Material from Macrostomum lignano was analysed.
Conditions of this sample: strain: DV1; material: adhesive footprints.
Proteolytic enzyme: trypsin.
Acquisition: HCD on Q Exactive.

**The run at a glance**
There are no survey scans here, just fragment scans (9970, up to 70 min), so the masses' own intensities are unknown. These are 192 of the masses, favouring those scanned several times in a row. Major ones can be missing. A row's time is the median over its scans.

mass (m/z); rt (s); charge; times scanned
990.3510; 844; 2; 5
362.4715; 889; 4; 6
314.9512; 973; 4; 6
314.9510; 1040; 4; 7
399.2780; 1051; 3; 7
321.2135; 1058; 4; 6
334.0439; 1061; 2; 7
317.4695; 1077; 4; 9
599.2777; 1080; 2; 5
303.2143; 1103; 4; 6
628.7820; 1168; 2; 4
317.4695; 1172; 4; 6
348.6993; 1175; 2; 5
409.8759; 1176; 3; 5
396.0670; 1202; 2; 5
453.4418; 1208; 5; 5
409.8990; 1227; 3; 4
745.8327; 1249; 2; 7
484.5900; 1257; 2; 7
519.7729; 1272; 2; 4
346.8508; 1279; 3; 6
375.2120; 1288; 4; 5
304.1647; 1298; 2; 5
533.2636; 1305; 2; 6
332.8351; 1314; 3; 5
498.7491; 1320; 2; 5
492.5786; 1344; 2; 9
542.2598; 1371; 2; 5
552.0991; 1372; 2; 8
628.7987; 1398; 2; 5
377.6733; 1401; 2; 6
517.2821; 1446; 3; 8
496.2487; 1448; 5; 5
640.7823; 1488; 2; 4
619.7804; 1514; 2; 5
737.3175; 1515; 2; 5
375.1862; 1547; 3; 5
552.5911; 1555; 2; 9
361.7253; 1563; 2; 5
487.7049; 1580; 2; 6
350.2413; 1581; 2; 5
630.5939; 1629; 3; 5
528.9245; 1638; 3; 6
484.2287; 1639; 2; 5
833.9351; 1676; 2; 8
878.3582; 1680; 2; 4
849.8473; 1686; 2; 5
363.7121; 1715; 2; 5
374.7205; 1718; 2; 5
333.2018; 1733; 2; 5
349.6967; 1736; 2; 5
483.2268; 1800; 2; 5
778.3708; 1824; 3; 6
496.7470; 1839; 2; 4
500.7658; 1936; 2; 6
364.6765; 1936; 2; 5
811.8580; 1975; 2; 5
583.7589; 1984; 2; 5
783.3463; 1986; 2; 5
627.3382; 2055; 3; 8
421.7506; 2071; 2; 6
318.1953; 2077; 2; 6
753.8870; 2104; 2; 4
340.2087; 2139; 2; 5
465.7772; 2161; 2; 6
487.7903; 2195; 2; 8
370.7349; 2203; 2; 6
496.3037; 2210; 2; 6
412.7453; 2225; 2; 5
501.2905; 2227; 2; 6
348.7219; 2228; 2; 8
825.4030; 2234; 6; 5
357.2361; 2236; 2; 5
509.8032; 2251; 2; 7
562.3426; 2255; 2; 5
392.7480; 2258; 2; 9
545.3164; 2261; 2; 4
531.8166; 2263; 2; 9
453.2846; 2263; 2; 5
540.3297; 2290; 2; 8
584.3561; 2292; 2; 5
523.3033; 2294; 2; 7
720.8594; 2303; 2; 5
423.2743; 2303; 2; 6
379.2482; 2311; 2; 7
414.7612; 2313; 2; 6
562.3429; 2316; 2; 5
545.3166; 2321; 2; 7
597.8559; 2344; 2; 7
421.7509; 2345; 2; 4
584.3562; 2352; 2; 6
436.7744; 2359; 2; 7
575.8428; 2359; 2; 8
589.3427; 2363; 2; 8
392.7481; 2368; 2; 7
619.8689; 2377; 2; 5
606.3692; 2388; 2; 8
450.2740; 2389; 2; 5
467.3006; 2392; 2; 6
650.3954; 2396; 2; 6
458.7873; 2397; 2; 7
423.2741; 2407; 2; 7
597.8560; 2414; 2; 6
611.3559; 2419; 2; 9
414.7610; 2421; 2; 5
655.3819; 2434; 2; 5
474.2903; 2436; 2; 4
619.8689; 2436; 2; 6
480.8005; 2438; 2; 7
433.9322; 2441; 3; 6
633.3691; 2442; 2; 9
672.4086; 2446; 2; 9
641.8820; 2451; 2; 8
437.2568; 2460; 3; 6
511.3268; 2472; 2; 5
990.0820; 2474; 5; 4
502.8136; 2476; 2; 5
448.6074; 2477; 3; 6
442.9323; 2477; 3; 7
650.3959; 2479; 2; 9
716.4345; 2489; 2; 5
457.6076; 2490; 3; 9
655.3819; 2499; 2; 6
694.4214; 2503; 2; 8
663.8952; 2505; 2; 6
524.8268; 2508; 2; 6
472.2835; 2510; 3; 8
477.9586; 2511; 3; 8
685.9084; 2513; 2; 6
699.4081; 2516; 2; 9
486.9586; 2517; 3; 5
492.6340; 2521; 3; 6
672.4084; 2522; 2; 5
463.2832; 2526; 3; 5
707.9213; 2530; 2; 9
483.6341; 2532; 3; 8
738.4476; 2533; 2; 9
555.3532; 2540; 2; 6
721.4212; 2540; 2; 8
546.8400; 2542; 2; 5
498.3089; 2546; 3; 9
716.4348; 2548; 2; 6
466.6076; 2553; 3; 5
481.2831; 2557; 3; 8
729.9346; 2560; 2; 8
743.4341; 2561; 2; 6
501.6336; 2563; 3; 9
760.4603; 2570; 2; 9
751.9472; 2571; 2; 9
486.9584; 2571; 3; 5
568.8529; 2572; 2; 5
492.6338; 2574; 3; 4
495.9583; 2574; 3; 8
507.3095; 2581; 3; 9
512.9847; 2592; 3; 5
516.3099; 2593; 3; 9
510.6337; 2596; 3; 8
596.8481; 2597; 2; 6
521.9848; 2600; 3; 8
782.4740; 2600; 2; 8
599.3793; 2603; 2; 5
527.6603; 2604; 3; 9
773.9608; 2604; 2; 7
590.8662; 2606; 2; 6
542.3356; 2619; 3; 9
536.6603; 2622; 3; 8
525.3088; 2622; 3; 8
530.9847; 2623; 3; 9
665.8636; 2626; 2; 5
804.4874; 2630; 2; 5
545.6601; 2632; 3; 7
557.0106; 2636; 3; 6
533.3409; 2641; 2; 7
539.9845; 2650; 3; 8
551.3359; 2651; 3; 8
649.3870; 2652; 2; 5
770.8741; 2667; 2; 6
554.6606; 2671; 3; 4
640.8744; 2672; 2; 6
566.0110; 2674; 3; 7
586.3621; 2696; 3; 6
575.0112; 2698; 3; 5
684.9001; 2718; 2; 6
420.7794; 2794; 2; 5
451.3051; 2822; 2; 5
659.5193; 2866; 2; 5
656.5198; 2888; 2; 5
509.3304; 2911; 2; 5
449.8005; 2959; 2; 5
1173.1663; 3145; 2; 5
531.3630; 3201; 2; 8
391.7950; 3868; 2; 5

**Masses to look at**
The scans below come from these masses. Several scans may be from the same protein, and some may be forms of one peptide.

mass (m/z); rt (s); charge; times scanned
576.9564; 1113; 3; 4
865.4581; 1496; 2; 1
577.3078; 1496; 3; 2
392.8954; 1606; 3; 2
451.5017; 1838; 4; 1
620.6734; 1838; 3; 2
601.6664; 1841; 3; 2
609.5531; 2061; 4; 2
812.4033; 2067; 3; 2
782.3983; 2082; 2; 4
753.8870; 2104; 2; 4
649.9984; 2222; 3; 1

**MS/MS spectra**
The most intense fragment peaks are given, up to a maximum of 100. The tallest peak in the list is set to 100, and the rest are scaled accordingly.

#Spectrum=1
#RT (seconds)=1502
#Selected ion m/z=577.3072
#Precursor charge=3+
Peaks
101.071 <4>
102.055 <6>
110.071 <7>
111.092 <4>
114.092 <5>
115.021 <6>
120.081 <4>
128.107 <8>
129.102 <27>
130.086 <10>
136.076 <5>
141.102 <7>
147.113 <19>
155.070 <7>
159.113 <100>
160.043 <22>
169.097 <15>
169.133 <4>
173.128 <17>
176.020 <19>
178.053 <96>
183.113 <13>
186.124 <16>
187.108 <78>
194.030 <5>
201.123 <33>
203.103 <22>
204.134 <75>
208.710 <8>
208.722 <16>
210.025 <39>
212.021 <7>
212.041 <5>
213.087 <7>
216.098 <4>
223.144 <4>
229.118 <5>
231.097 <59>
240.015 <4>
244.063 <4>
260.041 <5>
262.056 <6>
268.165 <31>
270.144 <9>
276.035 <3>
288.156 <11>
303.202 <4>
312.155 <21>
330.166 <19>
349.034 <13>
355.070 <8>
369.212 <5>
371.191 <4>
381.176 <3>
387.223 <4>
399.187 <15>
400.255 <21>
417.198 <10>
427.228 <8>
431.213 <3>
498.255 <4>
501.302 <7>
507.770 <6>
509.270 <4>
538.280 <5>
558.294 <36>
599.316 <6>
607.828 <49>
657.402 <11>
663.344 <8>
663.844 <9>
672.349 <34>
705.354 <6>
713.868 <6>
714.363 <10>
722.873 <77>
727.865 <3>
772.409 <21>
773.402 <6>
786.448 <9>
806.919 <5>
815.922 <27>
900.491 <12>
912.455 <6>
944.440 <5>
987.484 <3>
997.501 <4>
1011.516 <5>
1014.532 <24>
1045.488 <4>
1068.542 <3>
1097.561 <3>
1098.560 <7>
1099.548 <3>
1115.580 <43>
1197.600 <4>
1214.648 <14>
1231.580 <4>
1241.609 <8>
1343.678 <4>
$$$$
Ranking:
  VSVTEVTNNERTPVGK	99%
What each peak is: 102.055 = immonium E | 129.102 = y1-H2O | 130.086 = y1-NH3 | 147.113 = y1 | 159.113 = a2 | 169.097 = b2-H2O | 173.128 = internal-VT-CO | 183.113 = internal-VT-H2O | 186.124 = y2-H2O | 187.108 = b2 | 201.123 = internal-VT | 203.103 = internal-TE-CO | 204.134 = y2 | 213.087 = internal-TE-H2O | 216.098 = internal-TN | 229.118 = internal-EV | 231.097 = internal-TE | 268.165 = b3-H2O | 270.144 = internal-SVT-H2O | 288.156 = internal-SVT | 303.202 = y3 | 312.155 = internal-VTE-H2O | 330.166 = internal-VTE | 369.212 = b4-H2O | 387.223 = b4 | 400.255 = y4 | 417.198 = internal-SVTE | 431.213 = internal-TEVT | 498.255 = b5-H2O | 501.302 = y5 | 507.770 = y9++ | 558.294 = y10++ | 599.316 = y11-NH3++ | 607.828 = y11++ | 657.402 = y6 | 663.344 = y12-H2O++ | 663.844 = y12-H2O++ isotope | 672.349 = y12++ | 705.354 = b13-H2O++ | 713.868 = y13-H2O++ | 714.363 = b13++ | 722.873 = y13++ | 772.409 = y14++ | 786.448 = y7 | 806.919 = y15-H2O++ | 815.922 = y15++ | 900.491 = y8 | 997.501 = y9-NH3 | 1014.532 = y9 | 1097.561 = y10-H2O | 1098.560 = y10-NH3 | 1115.580 = y10 | 1214.648 = y11

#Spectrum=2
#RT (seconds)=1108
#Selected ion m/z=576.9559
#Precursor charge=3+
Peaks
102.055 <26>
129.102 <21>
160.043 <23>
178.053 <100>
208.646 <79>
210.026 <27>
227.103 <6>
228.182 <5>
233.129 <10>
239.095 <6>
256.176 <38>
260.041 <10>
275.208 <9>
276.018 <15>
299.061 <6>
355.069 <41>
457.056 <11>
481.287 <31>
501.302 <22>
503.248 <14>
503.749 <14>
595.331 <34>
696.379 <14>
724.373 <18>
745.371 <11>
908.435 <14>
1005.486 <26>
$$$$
Ranking:
  RVPQNEPYDEPEKK	99%
What each peak is: 102.055 = immonium E | 129.102 = y1-H2O | 228.182 = a2 | 256.176 = b2 | 275.208 = y2 | 481.287 = b4 | 501.302 = y4 | 503.248 = y8++ | 503.749 = y8++ isotope | 595.331 = b5 | 696.379 = a6 | 724.373 = b6 | 745.371 = y6 | 908.435 = y7 | 1005.486 = y8

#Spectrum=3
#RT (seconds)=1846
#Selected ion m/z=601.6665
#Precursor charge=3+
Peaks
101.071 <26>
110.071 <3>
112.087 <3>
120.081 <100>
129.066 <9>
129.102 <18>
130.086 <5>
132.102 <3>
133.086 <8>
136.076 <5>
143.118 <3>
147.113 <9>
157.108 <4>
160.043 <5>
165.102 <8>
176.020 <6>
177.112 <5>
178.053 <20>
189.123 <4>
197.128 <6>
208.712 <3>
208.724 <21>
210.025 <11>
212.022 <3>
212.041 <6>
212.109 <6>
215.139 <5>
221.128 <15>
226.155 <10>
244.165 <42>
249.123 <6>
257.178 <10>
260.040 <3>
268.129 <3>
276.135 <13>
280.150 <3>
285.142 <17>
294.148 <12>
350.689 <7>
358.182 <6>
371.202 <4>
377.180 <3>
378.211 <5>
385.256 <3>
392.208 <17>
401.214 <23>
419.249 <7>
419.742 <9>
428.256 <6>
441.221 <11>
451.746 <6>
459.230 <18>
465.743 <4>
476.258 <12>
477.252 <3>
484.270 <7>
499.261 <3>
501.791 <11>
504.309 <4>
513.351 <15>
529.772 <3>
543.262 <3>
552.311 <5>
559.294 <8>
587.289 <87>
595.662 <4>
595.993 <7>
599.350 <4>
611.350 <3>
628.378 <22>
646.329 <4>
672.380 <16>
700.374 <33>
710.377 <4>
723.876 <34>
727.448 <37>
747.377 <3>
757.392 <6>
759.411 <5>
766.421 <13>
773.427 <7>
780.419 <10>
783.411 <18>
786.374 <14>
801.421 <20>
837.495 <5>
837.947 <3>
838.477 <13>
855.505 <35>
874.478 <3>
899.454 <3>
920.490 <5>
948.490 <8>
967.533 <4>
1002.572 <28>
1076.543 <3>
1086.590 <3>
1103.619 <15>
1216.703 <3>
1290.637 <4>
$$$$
Ranking:
  RGGSTQLTFQVDRLPK	99%
What each peak is: 101.071 = immonium Q | 112.087 = immonium R-NH3 | 120.081 = immonium F | 129.102 = y1-H2O | 130.086 = y1-NH3 | 147.113 = y1 | 197.128 = internal-LT-H2O | 215.139 = internal-LT | 221.128 = internal-TF-CO | 226.155 = y2-H2O | 244.165 = y2 | 249.123 = internal-TF | 257.178 = y4++ | 276.135 = internal-FQ | 285.142 = b6-H2O++ | 294.148 = b6++ | 350.689 = b7++ | 358.182 = b4 | 371.202 = internal-VDR | 377.180 = internal-TFQ | 392.208 = b8-H2O++ | 401.214 = b8++ | 419.249 = y7-H2O++ | 419.742 = y7-NH3++ | 428.256 = y7++ | 441.221 = b5-H2O | 459.230 = b5 | 465.743 = b9-H2O++ | 499.261 = internal-QVDR | 501.791 = y8++ | 513.351 = y4 | 529.772 = b10-H2O++ | 552.311 = y9++ | 559.294 = a6 | 587.289 = b6 | 595.662 = precursor-H2O+++ | 595.993 = precursor-NH3+++ | 611.350 = y5-NH3 | 628.378 = y5 | 672.380 = a7 | 700.374 = b7 | 723.876 = b13++ | 727.448 = y6 | 773.427 = a8 | 780.419 = b14++ | 783.411 = b8-H2O | 801.421 = b8 | 837.495 = y7-H2O | 838.477 = y7-NH3 | 855.505 = y7 | 920.490 = a9 | 948.490 = b9 | 1002.572 = y8 | 1076.543 = b10 | 1086.590 = y9-NH3 | 1103.619 = y9 | 1216.703 = y10 | 1290.637 = b12

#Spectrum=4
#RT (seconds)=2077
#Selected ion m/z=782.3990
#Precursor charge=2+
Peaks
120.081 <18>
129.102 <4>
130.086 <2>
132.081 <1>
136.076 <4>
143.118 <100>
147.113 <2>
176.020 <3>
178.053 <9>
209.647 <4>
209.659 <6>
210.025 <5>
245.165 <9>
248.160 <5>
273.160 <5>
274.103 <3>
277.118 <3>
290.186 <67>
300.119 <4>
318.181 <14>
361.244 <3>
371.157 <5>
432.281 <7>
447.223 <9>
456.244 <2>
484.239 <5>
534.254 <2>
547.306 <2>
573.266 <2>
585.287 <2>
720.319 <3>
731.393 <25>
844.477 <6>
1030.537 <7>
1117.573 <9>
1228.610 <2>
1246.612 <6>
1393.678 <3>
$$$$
Ranking:
  (cam)-LFESGELPSDALTK	85%
  anything else	15%
What each peak is: 120.081 = immonium F | 129.102 = y1-H2O | 130.086 = y1-NH3 | 143.118 = a1 | 147.113 = y1 | 248.160 = y2 | 274.103 = internal-ESG | 277.118 = internal-FE | 290.186 = a2 | 300.119 = internal-PSD | 318.181 = b2 | 361.244 = y3 | 371.157 = internal-PSDA | 432.281 = y4 | 447.223 = b3 | 484.239 = internal-PSDAL | 534.254 = b4 | 547.306 = y5 | 573.266 = b5-H2O | 585.287 = internal-PSDALT | 720.319 = b6 | 731.393 = y7 | 844.477 = y8 | 1030.537 = y10 | 1117.573 = y11 | 1228.610 = y12-H2O | 1246.612 = y12 | 1393.678 = y13

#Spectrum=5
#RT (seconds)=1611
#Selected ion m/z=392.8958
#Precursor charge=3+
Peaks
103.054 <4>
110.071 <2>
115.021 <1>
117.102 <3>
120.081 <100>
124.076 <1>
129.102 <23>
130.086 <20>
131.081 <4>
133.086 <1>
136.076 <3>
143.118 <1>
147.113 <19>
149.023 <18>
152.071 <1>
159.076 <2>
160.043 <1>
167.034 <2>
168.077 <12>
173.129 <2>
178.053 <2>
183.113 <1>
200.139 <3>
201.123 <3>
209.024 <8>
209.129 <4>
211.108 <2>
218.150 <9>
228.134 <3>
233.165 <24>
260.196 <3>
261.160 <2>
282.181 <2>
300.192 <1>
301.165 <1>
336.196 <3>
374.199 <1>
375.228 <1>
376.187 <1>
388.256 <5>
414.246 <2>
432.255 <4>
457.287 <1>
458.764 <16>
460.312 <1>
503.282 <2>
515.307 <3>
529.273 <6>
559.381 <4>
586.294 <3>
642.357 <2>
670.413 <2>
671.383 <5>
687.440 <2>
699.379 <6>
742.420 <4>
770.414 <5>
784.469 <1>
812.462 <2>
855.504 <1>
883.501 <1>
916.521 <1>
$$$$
Ranking:
  FLLNRLDSAK	65%
  anything else	35%
What each peak is: 120.081 = immonium F | 129.102 = y1-H2O | 130.086 = y1-NH3 | 131.081 = internal-SA-CO | 147.113 = y1 | 159.076 = internal-SA | 200.139 = y2-H2O | 201.123 = y2-NH3 | 218.150 = y2 | 228.134 = internal-LN | 233.165 = a2 | 261.160 = b2 | 336.196 = y6-H2O++ | 458.764 = y8++ | 515.307 = y9++ | 671.383 = y6-H2O | 916.521 = y8

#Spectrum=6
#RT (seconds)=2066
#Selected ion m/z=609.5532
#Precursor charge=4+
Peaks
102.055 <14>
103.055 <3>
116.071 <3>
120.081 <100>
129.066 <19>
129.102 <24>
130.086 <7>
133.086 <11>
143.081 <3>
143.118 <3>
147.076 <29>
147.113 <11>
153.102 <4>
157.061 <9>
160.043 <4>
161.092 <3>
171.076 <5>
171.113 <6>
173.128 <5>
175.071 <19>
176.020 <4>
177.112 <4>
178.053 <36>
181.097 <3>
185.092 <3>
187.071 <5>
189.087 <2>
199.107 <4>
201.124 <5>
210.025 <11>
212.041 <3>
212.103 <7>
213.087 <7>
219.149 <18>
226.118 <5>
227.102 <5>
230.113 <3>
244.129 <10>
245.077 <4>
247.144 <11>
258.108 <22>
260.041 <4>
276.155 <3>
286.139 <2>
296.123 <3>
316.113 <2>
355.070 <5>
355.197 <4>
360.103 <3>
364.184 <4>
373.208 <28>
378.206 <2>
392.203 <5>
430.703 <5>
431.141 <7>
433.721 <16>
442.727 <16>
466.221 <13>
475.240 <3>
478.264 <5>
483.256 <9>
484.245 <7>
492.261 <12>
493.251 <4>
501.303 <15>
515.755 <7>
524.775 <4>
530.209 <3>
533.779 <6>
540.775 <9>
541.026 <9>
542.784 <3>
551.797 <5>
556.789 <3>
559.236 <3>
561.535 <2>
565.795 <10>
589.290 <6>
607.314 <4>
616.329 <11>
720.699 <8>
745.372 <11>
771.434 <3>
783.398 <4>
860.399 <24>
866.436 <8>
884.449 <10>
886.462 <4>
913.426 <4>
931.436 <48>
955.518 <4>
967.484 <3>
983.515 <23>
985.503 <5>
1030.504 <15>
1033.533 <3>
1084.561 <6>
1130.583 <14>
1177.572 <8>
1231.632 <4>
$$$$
Ranking:
  SSTPDSVREVTVFVADEDKPEK	99%
What each peak is: 102.055 = immonium E | 120.081 = immonium F | 129.102 = y1-H2O | 130.086 = y1-NH3 | 143.118 = internal-VA-CO | 147.076 = a2 | 147.113 = y1 | 157.061 = b2-H2O | 161.092 = internal-ST-CO | 171.076 = internal-ST-H2O | 171.113 = internal-VA | 173.128 = internal-VT-CO | 175.071 = b2 | 181.097 = internal-TP-H2O | 185.092 = internal-PD-CO | 187.071 = internal-AD | 189.087 = internal-ST | 199.107 = internal-TP | 201.124 = internal-VT | 213.087 = internal-PD | 219.149 = internal-VF-CO | 227.102 = internal-PE | 244.129 = internal-DK | 245.077 = internal-DE | 247.144 = internal-VF | 258.108 = b3-H2O | 276.155 = y2 | 286.139 = internal-STP | 316.113 = internal-ADE | 355.197 = y3-H2O | 360.103 = internal-DED | 364.184 = y6-H2O++ | 373.208 = y3 | 430.703 = y7++ | 431.141 = internal-ADED | 466.221 = y8++ | 501.303 = y4 | 515.755 = y9++ | 540.775 = y19++++ | 541.026 = y19++++ isotope | 589.290 = y10++ | 616.329 = y5 | 745.372 = y6 | 783.398 = y21+++ | 860.399 = y7 | 913.426 = y8-H2O | 931.436 = y8 | 1030.504 = y9 | 1177.572 = y10

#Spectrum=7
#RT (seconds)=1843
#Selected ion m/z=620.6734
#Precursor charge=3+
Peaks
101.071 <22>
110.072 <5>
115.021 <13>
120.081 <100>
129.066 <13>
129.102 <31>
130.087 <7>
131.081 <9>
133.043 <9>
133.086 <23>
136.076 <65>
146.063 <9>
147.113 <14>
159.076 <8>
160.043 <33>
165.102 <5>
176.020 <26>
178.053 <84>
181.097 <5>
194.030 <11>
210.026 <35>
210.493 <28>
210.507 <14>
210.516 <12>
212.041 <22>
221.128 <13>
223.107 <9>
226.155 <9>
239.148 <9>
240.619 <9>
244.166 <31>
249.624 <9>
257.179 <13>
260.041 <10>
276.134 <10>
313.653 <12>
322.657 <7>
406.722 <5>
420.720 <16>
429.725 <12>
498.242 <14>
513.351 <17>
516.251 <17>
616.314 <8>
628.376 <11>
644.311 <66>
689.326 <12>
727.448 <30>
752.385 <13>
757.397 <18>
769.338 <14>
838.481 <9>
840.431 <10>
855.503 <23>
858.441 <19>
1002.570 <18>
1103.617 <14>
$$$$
Relative to scan 3, the neutral mass is about 57.02 Da heavier. Recurring here: scan 3's y2, y4, y4++, y5, y6, y7, y8 and y9. Shifted by that mass, divided by the ion's charge: scan 3's b5 to 516.251, b6 to 644.311, b6++ to 322.657, b7 to 757.397, b8 to 858.441.
Ranking:
  (cam)-RGGSTQLTFQVDRLPK	65%
  anything else	35%
What each peak is: 101.071 = immonium Q | 120.081 = immonium F | 129.102 = y1-H2O | 130.087 = y1-NH3 | 147.113 = y1 | 226.155 = y2-H2O | 244.166 = y2 | 249.624 = b5-H2O++ | 257.179 = y4++ | 276.134 = internal-FQ | 313.653 = b6-H2O++ | 322.657 = b6++ | 420.720 = b8-H2O++ | 429.725 = b8++ | 498.242 = b5-H2O | 513.351 = y4 | 516.251 = b5 | 616.314 = a6 | 628.376 = y5 | 644.311 = b6 | 727.448 = y6 | 752.385 = b13++ | 757.397 = b7 | 838.481 = y7-NH3 | 840.431 = b8-H2O | 855.503 = y7 | 858.441 = b8 | 1002.570 = y8 | 1103.617 = y9

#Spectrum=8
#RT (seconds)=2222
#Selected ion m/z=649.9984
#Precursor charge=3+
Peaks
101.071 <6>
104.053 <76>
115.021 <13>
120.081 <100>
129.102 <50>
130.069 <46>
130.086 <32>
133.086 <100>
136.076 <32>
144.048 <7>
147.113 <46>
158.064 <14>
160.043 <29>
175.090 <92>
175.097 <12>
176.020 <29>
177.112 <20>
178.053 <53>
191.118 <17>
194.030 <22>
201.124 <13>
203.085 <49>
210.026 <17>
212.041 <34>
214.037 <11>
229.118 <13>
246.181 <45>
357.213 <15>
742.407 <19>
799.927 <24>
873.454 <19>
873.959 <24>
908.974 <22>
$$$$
Ranking:
  MAFDSNVLRPEDVVEVK	90%
What each peak is: 104.053 = immonium M | 120.081 = immonium F | 129.102 = y1-H2O | 130.086 = y1-NH3 | 147.113 = y1 | 175.090 = a2 | 201.124 = internal-VE-CO | 203.085 = b2 | 229.118 = internal-VE | 246.181 = y2 | 357.213 = y3-H2O | 742.407 = y13++ | 799.927 = y14++ | 873.454 = y15++ | 873.959 = y15++ isotope | 908.974 = y16++

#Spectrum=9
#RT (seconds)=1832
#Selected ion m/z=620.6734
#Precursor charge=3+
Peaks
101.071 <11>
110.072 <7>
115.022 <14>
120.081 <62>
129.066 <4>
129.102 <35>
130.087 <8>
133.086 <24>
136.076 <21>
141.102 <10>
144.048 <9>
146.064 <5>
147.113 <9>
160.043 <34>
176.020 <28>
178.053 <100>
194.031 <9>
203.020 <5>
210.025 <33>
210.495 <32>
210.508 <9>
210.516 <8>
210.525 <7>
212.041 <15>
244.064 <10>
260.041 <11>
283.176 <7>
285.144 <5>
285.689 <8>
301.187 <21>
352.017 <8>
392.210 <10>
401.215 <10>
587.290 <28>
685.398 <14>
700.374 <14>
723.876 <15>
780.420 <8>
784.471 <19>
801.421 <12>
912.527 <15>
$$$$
Ranking: none found

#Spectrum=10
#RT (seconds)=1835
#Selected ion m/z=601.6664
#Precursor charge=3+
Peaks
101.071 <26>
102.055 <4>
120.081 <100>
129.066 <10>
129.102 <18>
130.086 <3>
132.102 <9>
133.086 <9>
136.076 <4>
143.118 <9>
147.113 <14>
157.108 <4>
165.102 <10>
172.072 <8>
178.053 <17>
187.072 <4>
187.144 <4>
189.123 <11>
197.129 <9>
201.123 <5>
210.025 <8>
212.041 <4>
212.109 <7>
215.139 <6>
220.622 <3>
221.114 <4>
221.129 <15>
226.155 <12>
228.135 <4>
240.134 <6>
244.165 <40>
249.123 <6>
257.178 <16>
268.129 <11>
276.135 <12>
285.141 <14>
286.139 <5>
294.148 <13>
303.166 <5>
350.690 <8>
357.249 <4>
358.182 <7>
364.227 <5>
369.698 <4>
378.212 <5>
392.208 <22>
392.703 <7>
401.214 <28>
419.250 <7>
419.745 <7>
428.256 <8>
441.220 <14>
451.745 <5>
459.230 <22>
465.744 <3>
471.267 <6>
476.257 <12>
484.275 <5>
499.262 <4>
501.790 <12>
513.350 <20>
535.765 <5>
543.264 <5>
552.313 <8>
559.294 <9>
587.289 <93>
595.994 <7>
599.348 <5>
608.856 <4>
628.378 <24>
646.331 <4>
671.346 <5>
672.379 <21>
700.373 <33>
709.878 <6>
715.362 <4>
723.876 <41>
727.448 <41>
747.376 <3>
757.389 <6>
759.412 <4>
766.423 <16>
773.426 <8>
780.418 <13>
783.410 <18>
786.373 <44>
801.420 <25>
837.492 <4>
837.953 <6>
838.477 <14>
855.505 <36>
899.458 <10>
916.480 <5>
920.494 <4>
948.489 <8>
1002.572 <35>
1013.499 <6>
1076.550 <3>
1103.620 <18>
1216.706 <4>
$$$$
The same precursor as scan 3 and at about the same time. Recurring here: that scan's y6, y7, y7++, y8, y8++, y9, y9++ and y10.
Ranking:
  RGGSTQLTFQVDRLPK	99%
What each peak is: 101.071 = immonium Q | 120.081 = immonium F | 129.102 = y1-H2O | 130.086 = y1-NH3 | 147.113 = y1 | 187.144 = internal-LT-CO | 197.129 = internal-LT-H2O | 215.139 = internal-LT | 221.114 = b5-H2O++ | 221.129 = internal-TF-CO | 226.155 = y2-H2O | 228.135 = internal-QV | 244.165 = y2 | 249.123 = internal-TF | 257.178 = y4++ | 276.135 = internal-FQ | 285.141 = b6-H2O++ | 294.148 = b6++ | 350.690 = b7++ | 357.249 = y3 | 358.182 = b4 | 364.227 = y6++ | 392.208 = b8-H2O++ | 392.703 = b8-NH3++ | 401.214 = b8++ | 419.250 = y7-H2O++ | 419.745 = y7-NH3++ | 428.256 = y7++ | 441.220 = b5-H2O | 459.230 = b5 | 465.744 = b9-H2O++ | 499.262 = internal-QVDR | 501.790 = y8++ | 513.350 = y4 | 552.313 = y9++ | 559.294 = a6 | 587.289 = b6 | 595.994 = precursor-NH3+++ | 608.856 = y10++ | 628.378 = y5 | 672.379 = a7 | 700.373 = b7 | 715.362 = b13-NH3++ | 723.876 = b13++ | 727.448 = y6 | 773.426 = a8 | 780.418 = b14++ | 783.410 = b8-H2O | 801.420 = b8 | 837.492 = y7-H2O | 838.477 = y7-NH3 | 855.505 = y7 | 920.494 = a9 | 948.489 = b9 | 1002.572 = y8 | 1076.550 = b10 | 1103.620 = y9 | 1216.706 = y10

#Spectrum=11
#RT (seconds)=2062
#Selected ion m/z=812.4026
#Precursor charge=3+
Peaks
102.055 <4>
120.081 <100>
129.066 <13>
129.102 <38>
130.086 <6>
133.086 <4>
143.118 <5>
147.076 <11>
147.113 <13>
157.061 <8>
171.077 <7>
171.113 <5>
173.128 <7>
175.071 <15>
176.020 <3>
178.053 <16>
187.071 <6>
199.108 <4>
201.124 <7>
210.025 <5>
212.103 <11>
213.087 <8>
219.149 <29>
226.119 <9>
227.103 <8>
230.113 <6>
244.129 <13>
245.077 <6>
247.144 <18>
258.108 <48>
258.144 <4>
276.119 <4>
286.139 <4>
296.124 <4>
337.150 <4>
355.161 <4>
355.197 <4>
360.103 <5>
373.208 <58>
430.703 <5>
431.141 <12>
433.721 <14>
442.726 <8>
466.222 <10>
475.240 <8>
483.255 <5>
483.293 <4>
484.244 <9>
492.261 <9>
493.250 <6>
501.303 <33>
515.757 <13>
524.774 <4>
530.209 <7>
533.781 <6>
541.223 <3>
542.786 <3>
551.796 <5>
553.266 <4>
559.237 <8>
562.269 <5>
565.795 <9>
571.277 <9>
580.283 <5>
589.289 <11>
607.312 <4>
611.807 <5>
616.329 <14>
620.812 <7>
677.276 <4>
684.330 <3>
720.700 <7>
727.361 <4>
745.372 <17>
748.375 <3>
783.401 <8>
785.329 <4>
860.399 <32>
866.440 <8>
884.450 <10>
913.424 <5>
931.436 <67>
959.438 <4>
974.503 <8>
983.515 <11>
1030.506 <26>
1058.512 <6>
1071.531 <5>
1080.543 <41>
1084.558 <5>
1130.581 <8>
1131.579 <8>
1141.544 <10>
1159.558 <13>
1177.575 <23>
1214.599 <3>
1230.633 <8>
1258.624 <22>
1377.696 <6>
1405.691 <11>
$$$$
The same neutral mass as scan 6, in a different charge state and at about the same time. Shared peaks include that scan's y7, y7++, y8, y8++, y9, y9++, y10 and y10++.
Ranking:
  SSTPDSVREVTVFVADEDKPEK	99%
What each peak is: 102.055 = immonium E | 120.081 = immonium F | 129.102 = y1-H2O | 130.086 = y1-NH3 | 143.118 = internal-VA-CO | 147.076 = a2 | 147.113 = y1 | 157.061 = b2-H2O | 171.113 = internal-VA | 173.128 = internal-VT-CO | 175.071 = b2 | 187.071 = internal-AD | 199.108 = internal-TP | 201.124 = internal-VT | 213.087 = internal-PD | 219.149 = internal-VF-CO | 227.103 = internal-PE | 244.129 = internal-DK | 245.077 = internal-DE | 247.144 = internal-VF | 258.108 = b3-H2O | 258.144 = y2-H2O | 276.119 = b3 | 286.139 = internal-STP | 355.161 = b4-H2O | 355.197 = y3-H2O | 360.103 = internal-DED | 373.208 = y3 | 430.703 = y7++ | 431.141 = internal-ADED | 466.222 = y8++ | 483.293 = y4-H2O | 501.303 = y4 | 515.757 = y9++ | 571.277 = b11-H2O++ | 580.283 = b11++ | 589.289 = y10++ | 616.329 = y5 | 620.812 = b12-H2O++ | 684.330 = internal-PDSVRE | 720.700 = y19+++ | 727.361 = y6-H2O | 745.372 = y6 | 860.399 = y7 | 913.424 = y8-H2O | 931.436 = y8 | 959.438 = b9 | 974.503 = y17++ | 1030.506 = y9 | 1058.512 = b10 | 1141.544 = b11-H2O | 1159.558 = b11 | 1177.575 = y10 | 1230.633 = a12 | 1258.624 = b12 | 1377.696 = y12 | 1405.691 = b13

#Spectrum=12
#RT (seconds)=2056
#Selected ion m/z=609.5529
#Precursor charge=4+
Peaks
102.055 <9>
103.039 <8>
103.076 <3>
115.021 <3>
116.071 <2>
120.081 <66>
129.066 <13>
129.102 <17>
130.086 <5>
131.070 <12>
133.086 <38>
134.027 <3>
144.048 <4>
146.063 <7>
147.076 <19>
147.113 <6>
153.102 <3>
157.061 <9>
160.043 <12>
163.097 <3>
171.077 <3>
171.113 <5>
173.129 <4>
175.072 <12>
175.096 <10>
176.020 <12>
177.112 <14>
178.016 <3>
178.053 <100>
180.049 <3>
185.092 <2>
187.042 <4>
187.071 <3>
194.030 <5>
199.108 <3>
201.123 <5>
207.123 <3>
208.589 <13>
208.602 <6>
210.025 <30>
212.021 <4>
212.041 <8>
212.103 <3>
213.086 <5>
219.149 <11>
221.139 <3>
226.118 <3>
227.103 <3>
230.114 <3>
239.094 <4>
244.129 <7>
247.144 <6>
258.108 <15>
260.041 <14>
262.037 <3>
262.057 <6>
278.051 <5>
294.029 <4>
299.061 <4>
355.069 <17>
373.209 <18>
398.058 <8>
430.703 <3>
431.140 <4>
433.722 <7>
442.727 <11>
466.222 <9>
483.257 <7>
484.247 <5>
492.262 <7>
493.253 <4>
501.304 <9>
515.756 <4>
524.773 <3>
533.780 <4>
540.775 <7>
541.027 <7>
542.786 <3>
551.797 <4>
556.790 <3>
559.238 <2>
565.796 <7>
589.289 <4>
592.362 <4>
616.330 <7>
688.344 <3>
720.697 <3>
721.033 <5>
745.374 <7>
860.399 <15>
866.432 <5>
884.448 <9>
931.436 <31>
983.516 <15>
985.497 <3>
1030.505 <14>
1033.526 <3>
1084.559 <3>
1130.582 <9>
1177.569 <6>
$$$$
Same precursor as scan 6 and at about the same time. The peaks in common include that scan's y7++, y8, y8++, y9, y9++, y10, y10++ and y19++++.
Ranking:
  SSTPDSVREVTVFVADEDKPEK	99%
What each peak is: 102.055 = immonium E | 120.081 = immonium F | 129.102 = y1-H2O | 130.086 = y1-NH3 | 147.076 = a2 | 147.113 = y1 | 157.061 = b2-H2O | 175.072 = b2 | 258.108 = b3-H2O | 373.209 = y3 | 430.703 = y7++ | 431.140 = internal-ADED | 466.222 = y8++ | 501.304 = y4 | 515.756 = y9++ | 540.775 = y19++++ | 541.027 = y19++++ isotope | 589.289 = y10++ | 616.330 = y5 | 745.374 = y6 | 860.399 = y7 | 931.436 = y8 | 1030.505 = y9 | 1177.569 = y10

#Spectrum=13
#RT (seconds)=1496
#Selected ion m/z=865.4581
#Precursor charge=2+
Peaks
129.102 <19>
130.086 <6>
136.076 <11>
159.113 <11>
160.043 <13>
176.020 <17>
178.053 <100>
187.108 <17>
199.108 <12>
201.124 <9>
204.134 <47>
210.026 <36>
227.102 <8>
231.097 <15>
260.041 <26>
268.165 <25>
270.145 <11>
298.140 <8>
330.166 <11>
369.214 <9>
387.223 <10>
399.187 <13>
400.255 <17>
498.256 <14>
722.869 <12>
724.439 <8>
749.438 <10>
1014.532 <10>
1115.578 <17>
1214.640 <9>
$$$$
Same neutral mass as scan 1, in a different charge state and at about the same time. Shared peaks include that scan's b2, b4, y2, y4, y9, y10, y11 and y13++.
Ranking:
  VSVTEVTNNERTPVGK	99%
What each peak is: 129.102 = y1-H2O | 130.086 = y1-NH3 | 159.113 = a2 | 187.108 = b2 | 204.134 = y2 | 268.165 = b3-H2O | 330.166 = internal-VTE | 369.214 = b4-H2O | 387.223 = b4 | 400.255 = y4 | 498.256 = b5-H2O | 722.869 = y13++ | 1014.532 = y9 | 1115.578 = y10 | 1214.640 = y11

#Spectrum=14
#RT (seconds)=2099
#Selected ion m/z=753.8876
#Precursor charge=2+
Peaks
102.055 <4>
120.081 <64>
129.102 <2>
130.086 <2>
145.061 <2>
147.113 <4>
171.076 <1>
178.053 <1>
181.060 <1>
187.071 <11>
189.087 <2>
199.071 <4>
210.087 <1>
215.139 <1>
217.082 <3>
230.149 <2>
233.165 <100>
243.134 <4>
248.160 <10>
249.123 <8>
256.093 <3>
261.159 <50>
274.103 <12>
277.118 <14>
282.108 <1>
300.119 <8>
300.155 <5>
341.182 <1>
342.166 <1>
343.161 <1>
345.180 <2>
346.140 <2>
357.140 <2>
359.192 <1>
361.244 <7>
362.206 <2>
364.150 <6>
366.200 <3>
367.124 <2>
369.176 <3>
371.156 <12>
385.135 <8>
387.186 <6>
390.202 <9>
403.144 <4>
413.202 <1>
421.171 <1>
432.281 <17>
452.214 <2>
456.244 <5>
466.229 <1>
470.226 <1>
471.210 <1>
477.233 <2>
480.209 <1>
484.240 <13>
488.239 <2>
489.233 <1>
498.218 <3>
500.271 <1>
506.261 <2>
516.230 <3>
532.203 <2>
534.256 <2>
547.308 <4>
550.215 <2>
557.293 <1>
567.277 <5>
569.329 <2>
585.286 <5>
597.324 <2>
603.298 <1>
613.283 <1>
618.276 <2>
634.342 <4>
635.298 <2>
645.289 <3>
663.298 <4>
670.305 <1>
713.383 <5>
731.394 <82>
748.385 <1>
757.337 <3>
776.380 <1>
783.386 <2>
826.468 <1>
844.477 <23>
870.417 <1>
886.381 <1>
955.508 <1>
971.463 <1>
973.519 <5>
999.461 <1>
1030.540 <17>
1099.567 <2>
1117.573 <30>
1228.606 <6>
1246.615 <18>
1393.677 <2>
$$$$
Compared with scan 4, the neutral mass is about 57.02 Da lighter. The peaks in common include scan 4's y4, y5, y7, y8, y10, y11, y12 and y13. Moved by the same mass: that scan's b2 to 261.159, b3 to 390.202, b4 to 477.233, b6 to 663.298.
Ranking:
  LFESGELPSDALTK	99%
What each peak is: 102.055 = immonium E | 120.081 = immonium F | 129.102 = y1-H2O | 130.086 = y1-NH3 | 145.061 = internal-SG | 147.113 = y1 | 187.071 = internal-GE | 189.087 = internal-ES-CO | 199.071 = internal-ES-H2O | 215.139 = internal-LT | 217.082 = internal-ES | 230.149 = y2-H2O | 233.165 = a2 | 243.134 = internal-EL | 248.160 = y2 | 249.123 = internal-FE-CO | 256.093 = internal-ESG-H2O | 261.159 = b2 | 274.103 = internal-ESG | 277.118 = internal-FE | 282.108 = internal-PSD-H2O | 300.119 = internal-PSD | 300.155 = internal-GEL | 346.140 = internal-FES-H2O | 361.244 = y3 | 362.206 = a3 | 364.150 = internal-FES | 366.200 = y7++ | 371.156 = internal-PSDA | 387.186 = internal-SGEL | 390.202 = b3 | 403.144 = internal-ESGE | 413.202 = internal-LPSD | 421.171 = internal-FESG | 432.281 = y4 | 477.233 = b4 | 484.240 = internal-PSDAL | 506.261 = a5 | 534.256 = b5 | 547.308 = y5 | 585.286 = internal-PSDALT | 634.342 = y6 | 645.289 = b6-H2O | 663.298 = b6 | 713.383 = y7-H2O | 731.394 = y7 | 748.385 = a7 | 776.380 = b7 | 826.468 = y8-H2O | 844.477 = y8 | 955.508 = y9-H2O | 973.519 = y9 | 1030.540 = y10 | 1099.567 = y11-H2O | 1117.573 = y11 | 1228.606 = y12-H2O | 1246.615 = y12 | 1393.677 = y13

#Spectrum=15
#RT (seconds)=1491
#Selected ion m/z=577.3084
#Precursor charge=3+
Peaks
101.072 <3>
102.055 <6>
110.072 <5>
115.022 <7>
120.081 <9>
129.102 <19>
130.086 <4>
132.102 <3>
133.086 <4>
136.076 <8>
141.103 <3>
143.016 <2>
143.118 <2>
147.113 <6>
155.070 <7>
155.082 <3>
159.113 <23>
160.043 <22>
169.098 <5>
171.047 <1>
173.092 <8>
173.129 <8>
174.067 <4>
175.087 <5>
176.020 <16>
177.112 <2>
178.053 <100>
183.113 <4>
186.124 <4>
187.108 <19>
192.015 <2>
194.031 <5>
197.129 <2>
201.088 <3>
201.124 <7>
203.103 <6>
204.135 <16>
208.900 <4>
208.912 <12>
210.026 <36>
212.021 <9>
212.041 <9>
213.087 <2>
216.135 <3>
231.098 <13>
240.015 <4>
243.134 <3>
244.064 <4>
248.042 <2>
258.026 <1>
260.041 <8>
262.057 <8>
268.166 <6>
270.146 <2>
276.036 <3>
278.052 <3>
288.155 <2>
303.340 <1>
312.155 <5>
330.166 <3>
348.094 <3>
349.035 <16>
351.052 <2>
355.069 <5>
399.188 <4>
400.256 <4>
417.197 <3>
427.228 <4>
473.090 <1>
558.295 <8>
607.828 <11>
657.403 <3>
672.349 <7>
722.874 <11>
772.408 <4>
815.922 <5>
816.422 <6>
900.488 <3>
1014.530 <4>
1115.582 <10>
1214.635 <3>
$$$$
The same neutral mass as scan 13, at another charge and at about the same time. Recurring here: that scan's b2, y2, y4, y9, y10 and y13++.
Ranking:
  VSVTEVTNNERTPVGK	99%
What each peak is: 102.055 = immonium E | 129.102 = y1-H2O | 130.086 = y1-NH3 | 147.113 = y1 | 159.113 = a2 | 169.098 = b2-H2O | 186.124 = y2-H2O | 187.108 = b2 | 204.135 = y2 | 268.166 = b3-H2O | 270.146 = internal-SVT-H2O | 288.155 = internal-SVT | 312.155 = internal-VTE-H2O | 330.166 = internal-VTE | 400.256 = y4 | 417.197 = internal-SVTE | 558.295 = y10++ | 607.828 = y11++ | 657.403 = y6 | 672.349 = y12++ | 722.874 = y13++ | 772.408 = y14++ | 815.922 = y15++ | 816.422 = y15++ isotope | 900.488 = y8 | 1014.530 = y9 | 1115.582 = y10

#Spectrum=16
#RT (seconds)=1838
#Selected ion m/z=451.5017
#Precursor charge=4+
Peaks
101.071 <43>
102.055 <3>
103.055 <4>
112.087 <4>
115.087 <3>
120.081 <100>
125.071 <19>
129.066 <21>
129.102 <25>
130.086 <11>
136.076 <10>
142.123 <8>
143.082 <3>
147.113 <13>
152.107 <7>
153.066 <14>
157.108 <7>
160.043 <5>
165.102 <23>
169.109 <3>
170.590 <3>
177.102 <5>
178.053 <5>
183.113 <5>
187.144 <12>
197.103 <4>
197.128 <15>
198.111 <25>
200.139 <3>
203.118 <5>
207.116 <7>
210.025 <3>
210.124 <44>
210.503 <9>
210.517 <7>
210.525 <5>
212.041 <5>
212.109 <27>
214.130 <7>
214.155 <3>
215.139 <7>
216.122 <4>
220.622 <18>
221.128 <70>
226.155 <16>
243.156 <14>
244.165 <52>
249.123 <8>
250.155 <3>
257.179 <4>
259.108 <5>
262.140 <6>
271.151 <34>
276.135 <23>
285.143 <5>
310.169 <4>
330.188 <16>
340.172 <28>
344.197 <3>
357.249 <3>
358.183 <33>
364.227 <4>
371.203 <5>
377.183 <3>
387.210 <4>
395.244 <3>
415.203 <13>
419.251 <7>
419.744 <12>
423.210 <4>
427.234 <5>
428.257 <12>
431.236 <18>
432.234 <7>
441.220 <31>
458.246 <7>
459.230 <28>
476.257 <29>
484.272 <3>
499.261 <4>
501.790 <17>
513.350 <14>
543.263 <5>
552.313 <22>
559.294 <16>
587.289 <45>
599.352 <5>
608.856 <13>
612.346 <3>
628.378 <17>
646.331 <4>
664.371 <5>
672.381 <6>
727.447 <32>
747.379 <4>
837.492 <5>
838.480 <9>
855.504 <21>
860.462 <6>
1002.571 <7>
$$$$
The same neutral mass as scan 3, in a different charge state and at about the same time. The peaks in common include that scan's y4++, y5, y6, y7, y7++, y8, y8++ and y9++.
Ranking:
  RGGSTQLTFQVDRLPK	99%
What each peak is: 101.071 = immonium Q | 112.087 = immonium R-NH3 | 120.081 = immonium F | 129.102 = y1-H2O | 130.086 = y1-NH3 | 147.113 = y1 | 170.590 = b4-H2O++ | 187.144 = internal-LT-CO | 197.103 = b2-NH3 | 197.128 = internal-LT-H2O | 214.130 = b2 | 215.139 = internal-LT | 221.128 = internal-TF-CO | 226.155 = y2-H2O | 243.156 = y6+++ | 244.165 = y2 | 249.123 = internal-TF | 257.179 = y4++ | 271.151 = b3 | 276.135 = internal-FQ | 285.143 = b6-H2O++ | 330.188 = a4 | 340.172 = b4-H2O | 357.249 = y3 | 358.183 = b4 | 364.227 = y6++ | 371.203 = internal-VDR | 377.183 = internal-TFQ | 419.251 = y7-H2O++ | 419.744 = y7-NH3++ | 428.257 = y7++ | 431.236 = a5 | 441.220 = b5-H2O | 459.230 = b5 | 499.261 = internal-QVDR | 501.790 = y8++ | 513.350 = y4 | 552.313 = y9++ | 559.294 = a6 | 587.289 = b6 | 608.856 = y10++ | 628.378 = y5 | 664.371 = y11-NH3++ | 727.447 = y6 | 837.492 = y7-H2O | 838.480 = y7-NH3 | 855.504 = y7 | 1002.571 = y8

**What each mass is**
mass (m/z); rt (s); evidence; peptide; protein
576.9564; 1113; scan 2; RVPQNEPYDEPEKK; Adhesion protein 2 (A0A411ACY6)
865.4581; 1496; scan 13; VSVTEVTNNERTPVGK; Adhesion protein 2 (A0A411ACY6)
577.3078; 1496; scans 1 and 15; VSVTEVTNNERTPVGK; Adhesion protein 2 (A0A411ACY6)
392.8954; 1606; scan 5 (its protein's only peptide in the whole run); FLLNRLDSAK (uncertain); Protein NO VEIN C-terminal domain-containing protein (A0A267GPJ2), if the peptide is right (rests on one peptide)
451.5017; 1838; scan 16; RGGSTQLTFQVDRLPK; Adhesion protein 2 (A0A411ACY6)
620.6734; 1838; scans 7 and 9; (cam)-RGGSTQLTFQVDRLPK (uncertain); Adhesion protein 2 (A0A411ACY6), if the peptide is right
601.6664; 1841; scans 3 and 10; RGGSTQLTFQVDRLPK; Adhesion protein 2 (A0A411ACY6)
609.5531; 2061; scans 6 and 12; SSTPDSVREVTVFVADEDKPEK; Adhesion protein 2 (A0A411ACY6)
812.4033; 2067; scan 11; SSTPDSVREVTVFVADEDKPEK; Adhesion protein 2 (A0A411ACY6)
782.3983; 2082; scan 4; (cam)-LFESGELPSDALTK; Adhesion protein 2 (A0A411ACY6)
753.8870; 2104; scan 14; LFESGELPSDALTK; Adhesion protein 2 (A0A411ACY6)
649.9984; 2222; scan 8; MAFDSNVLRPEDVVEVK; Adhesion protein 2 (A0A411ACY6)

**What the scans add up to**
- Scans 1, 2, 3, 4, 6, 8, 10, 11, 12, 13, 14, 15 and 16: 6 peptides of Adhesion protein 2 (A0A411ACY6). These scans cover residues 1959-1989, 2036-2051, 7342-7355, 7385-7400 and 7411-7432 of its 14794 residues. Scan 7 may belong here too.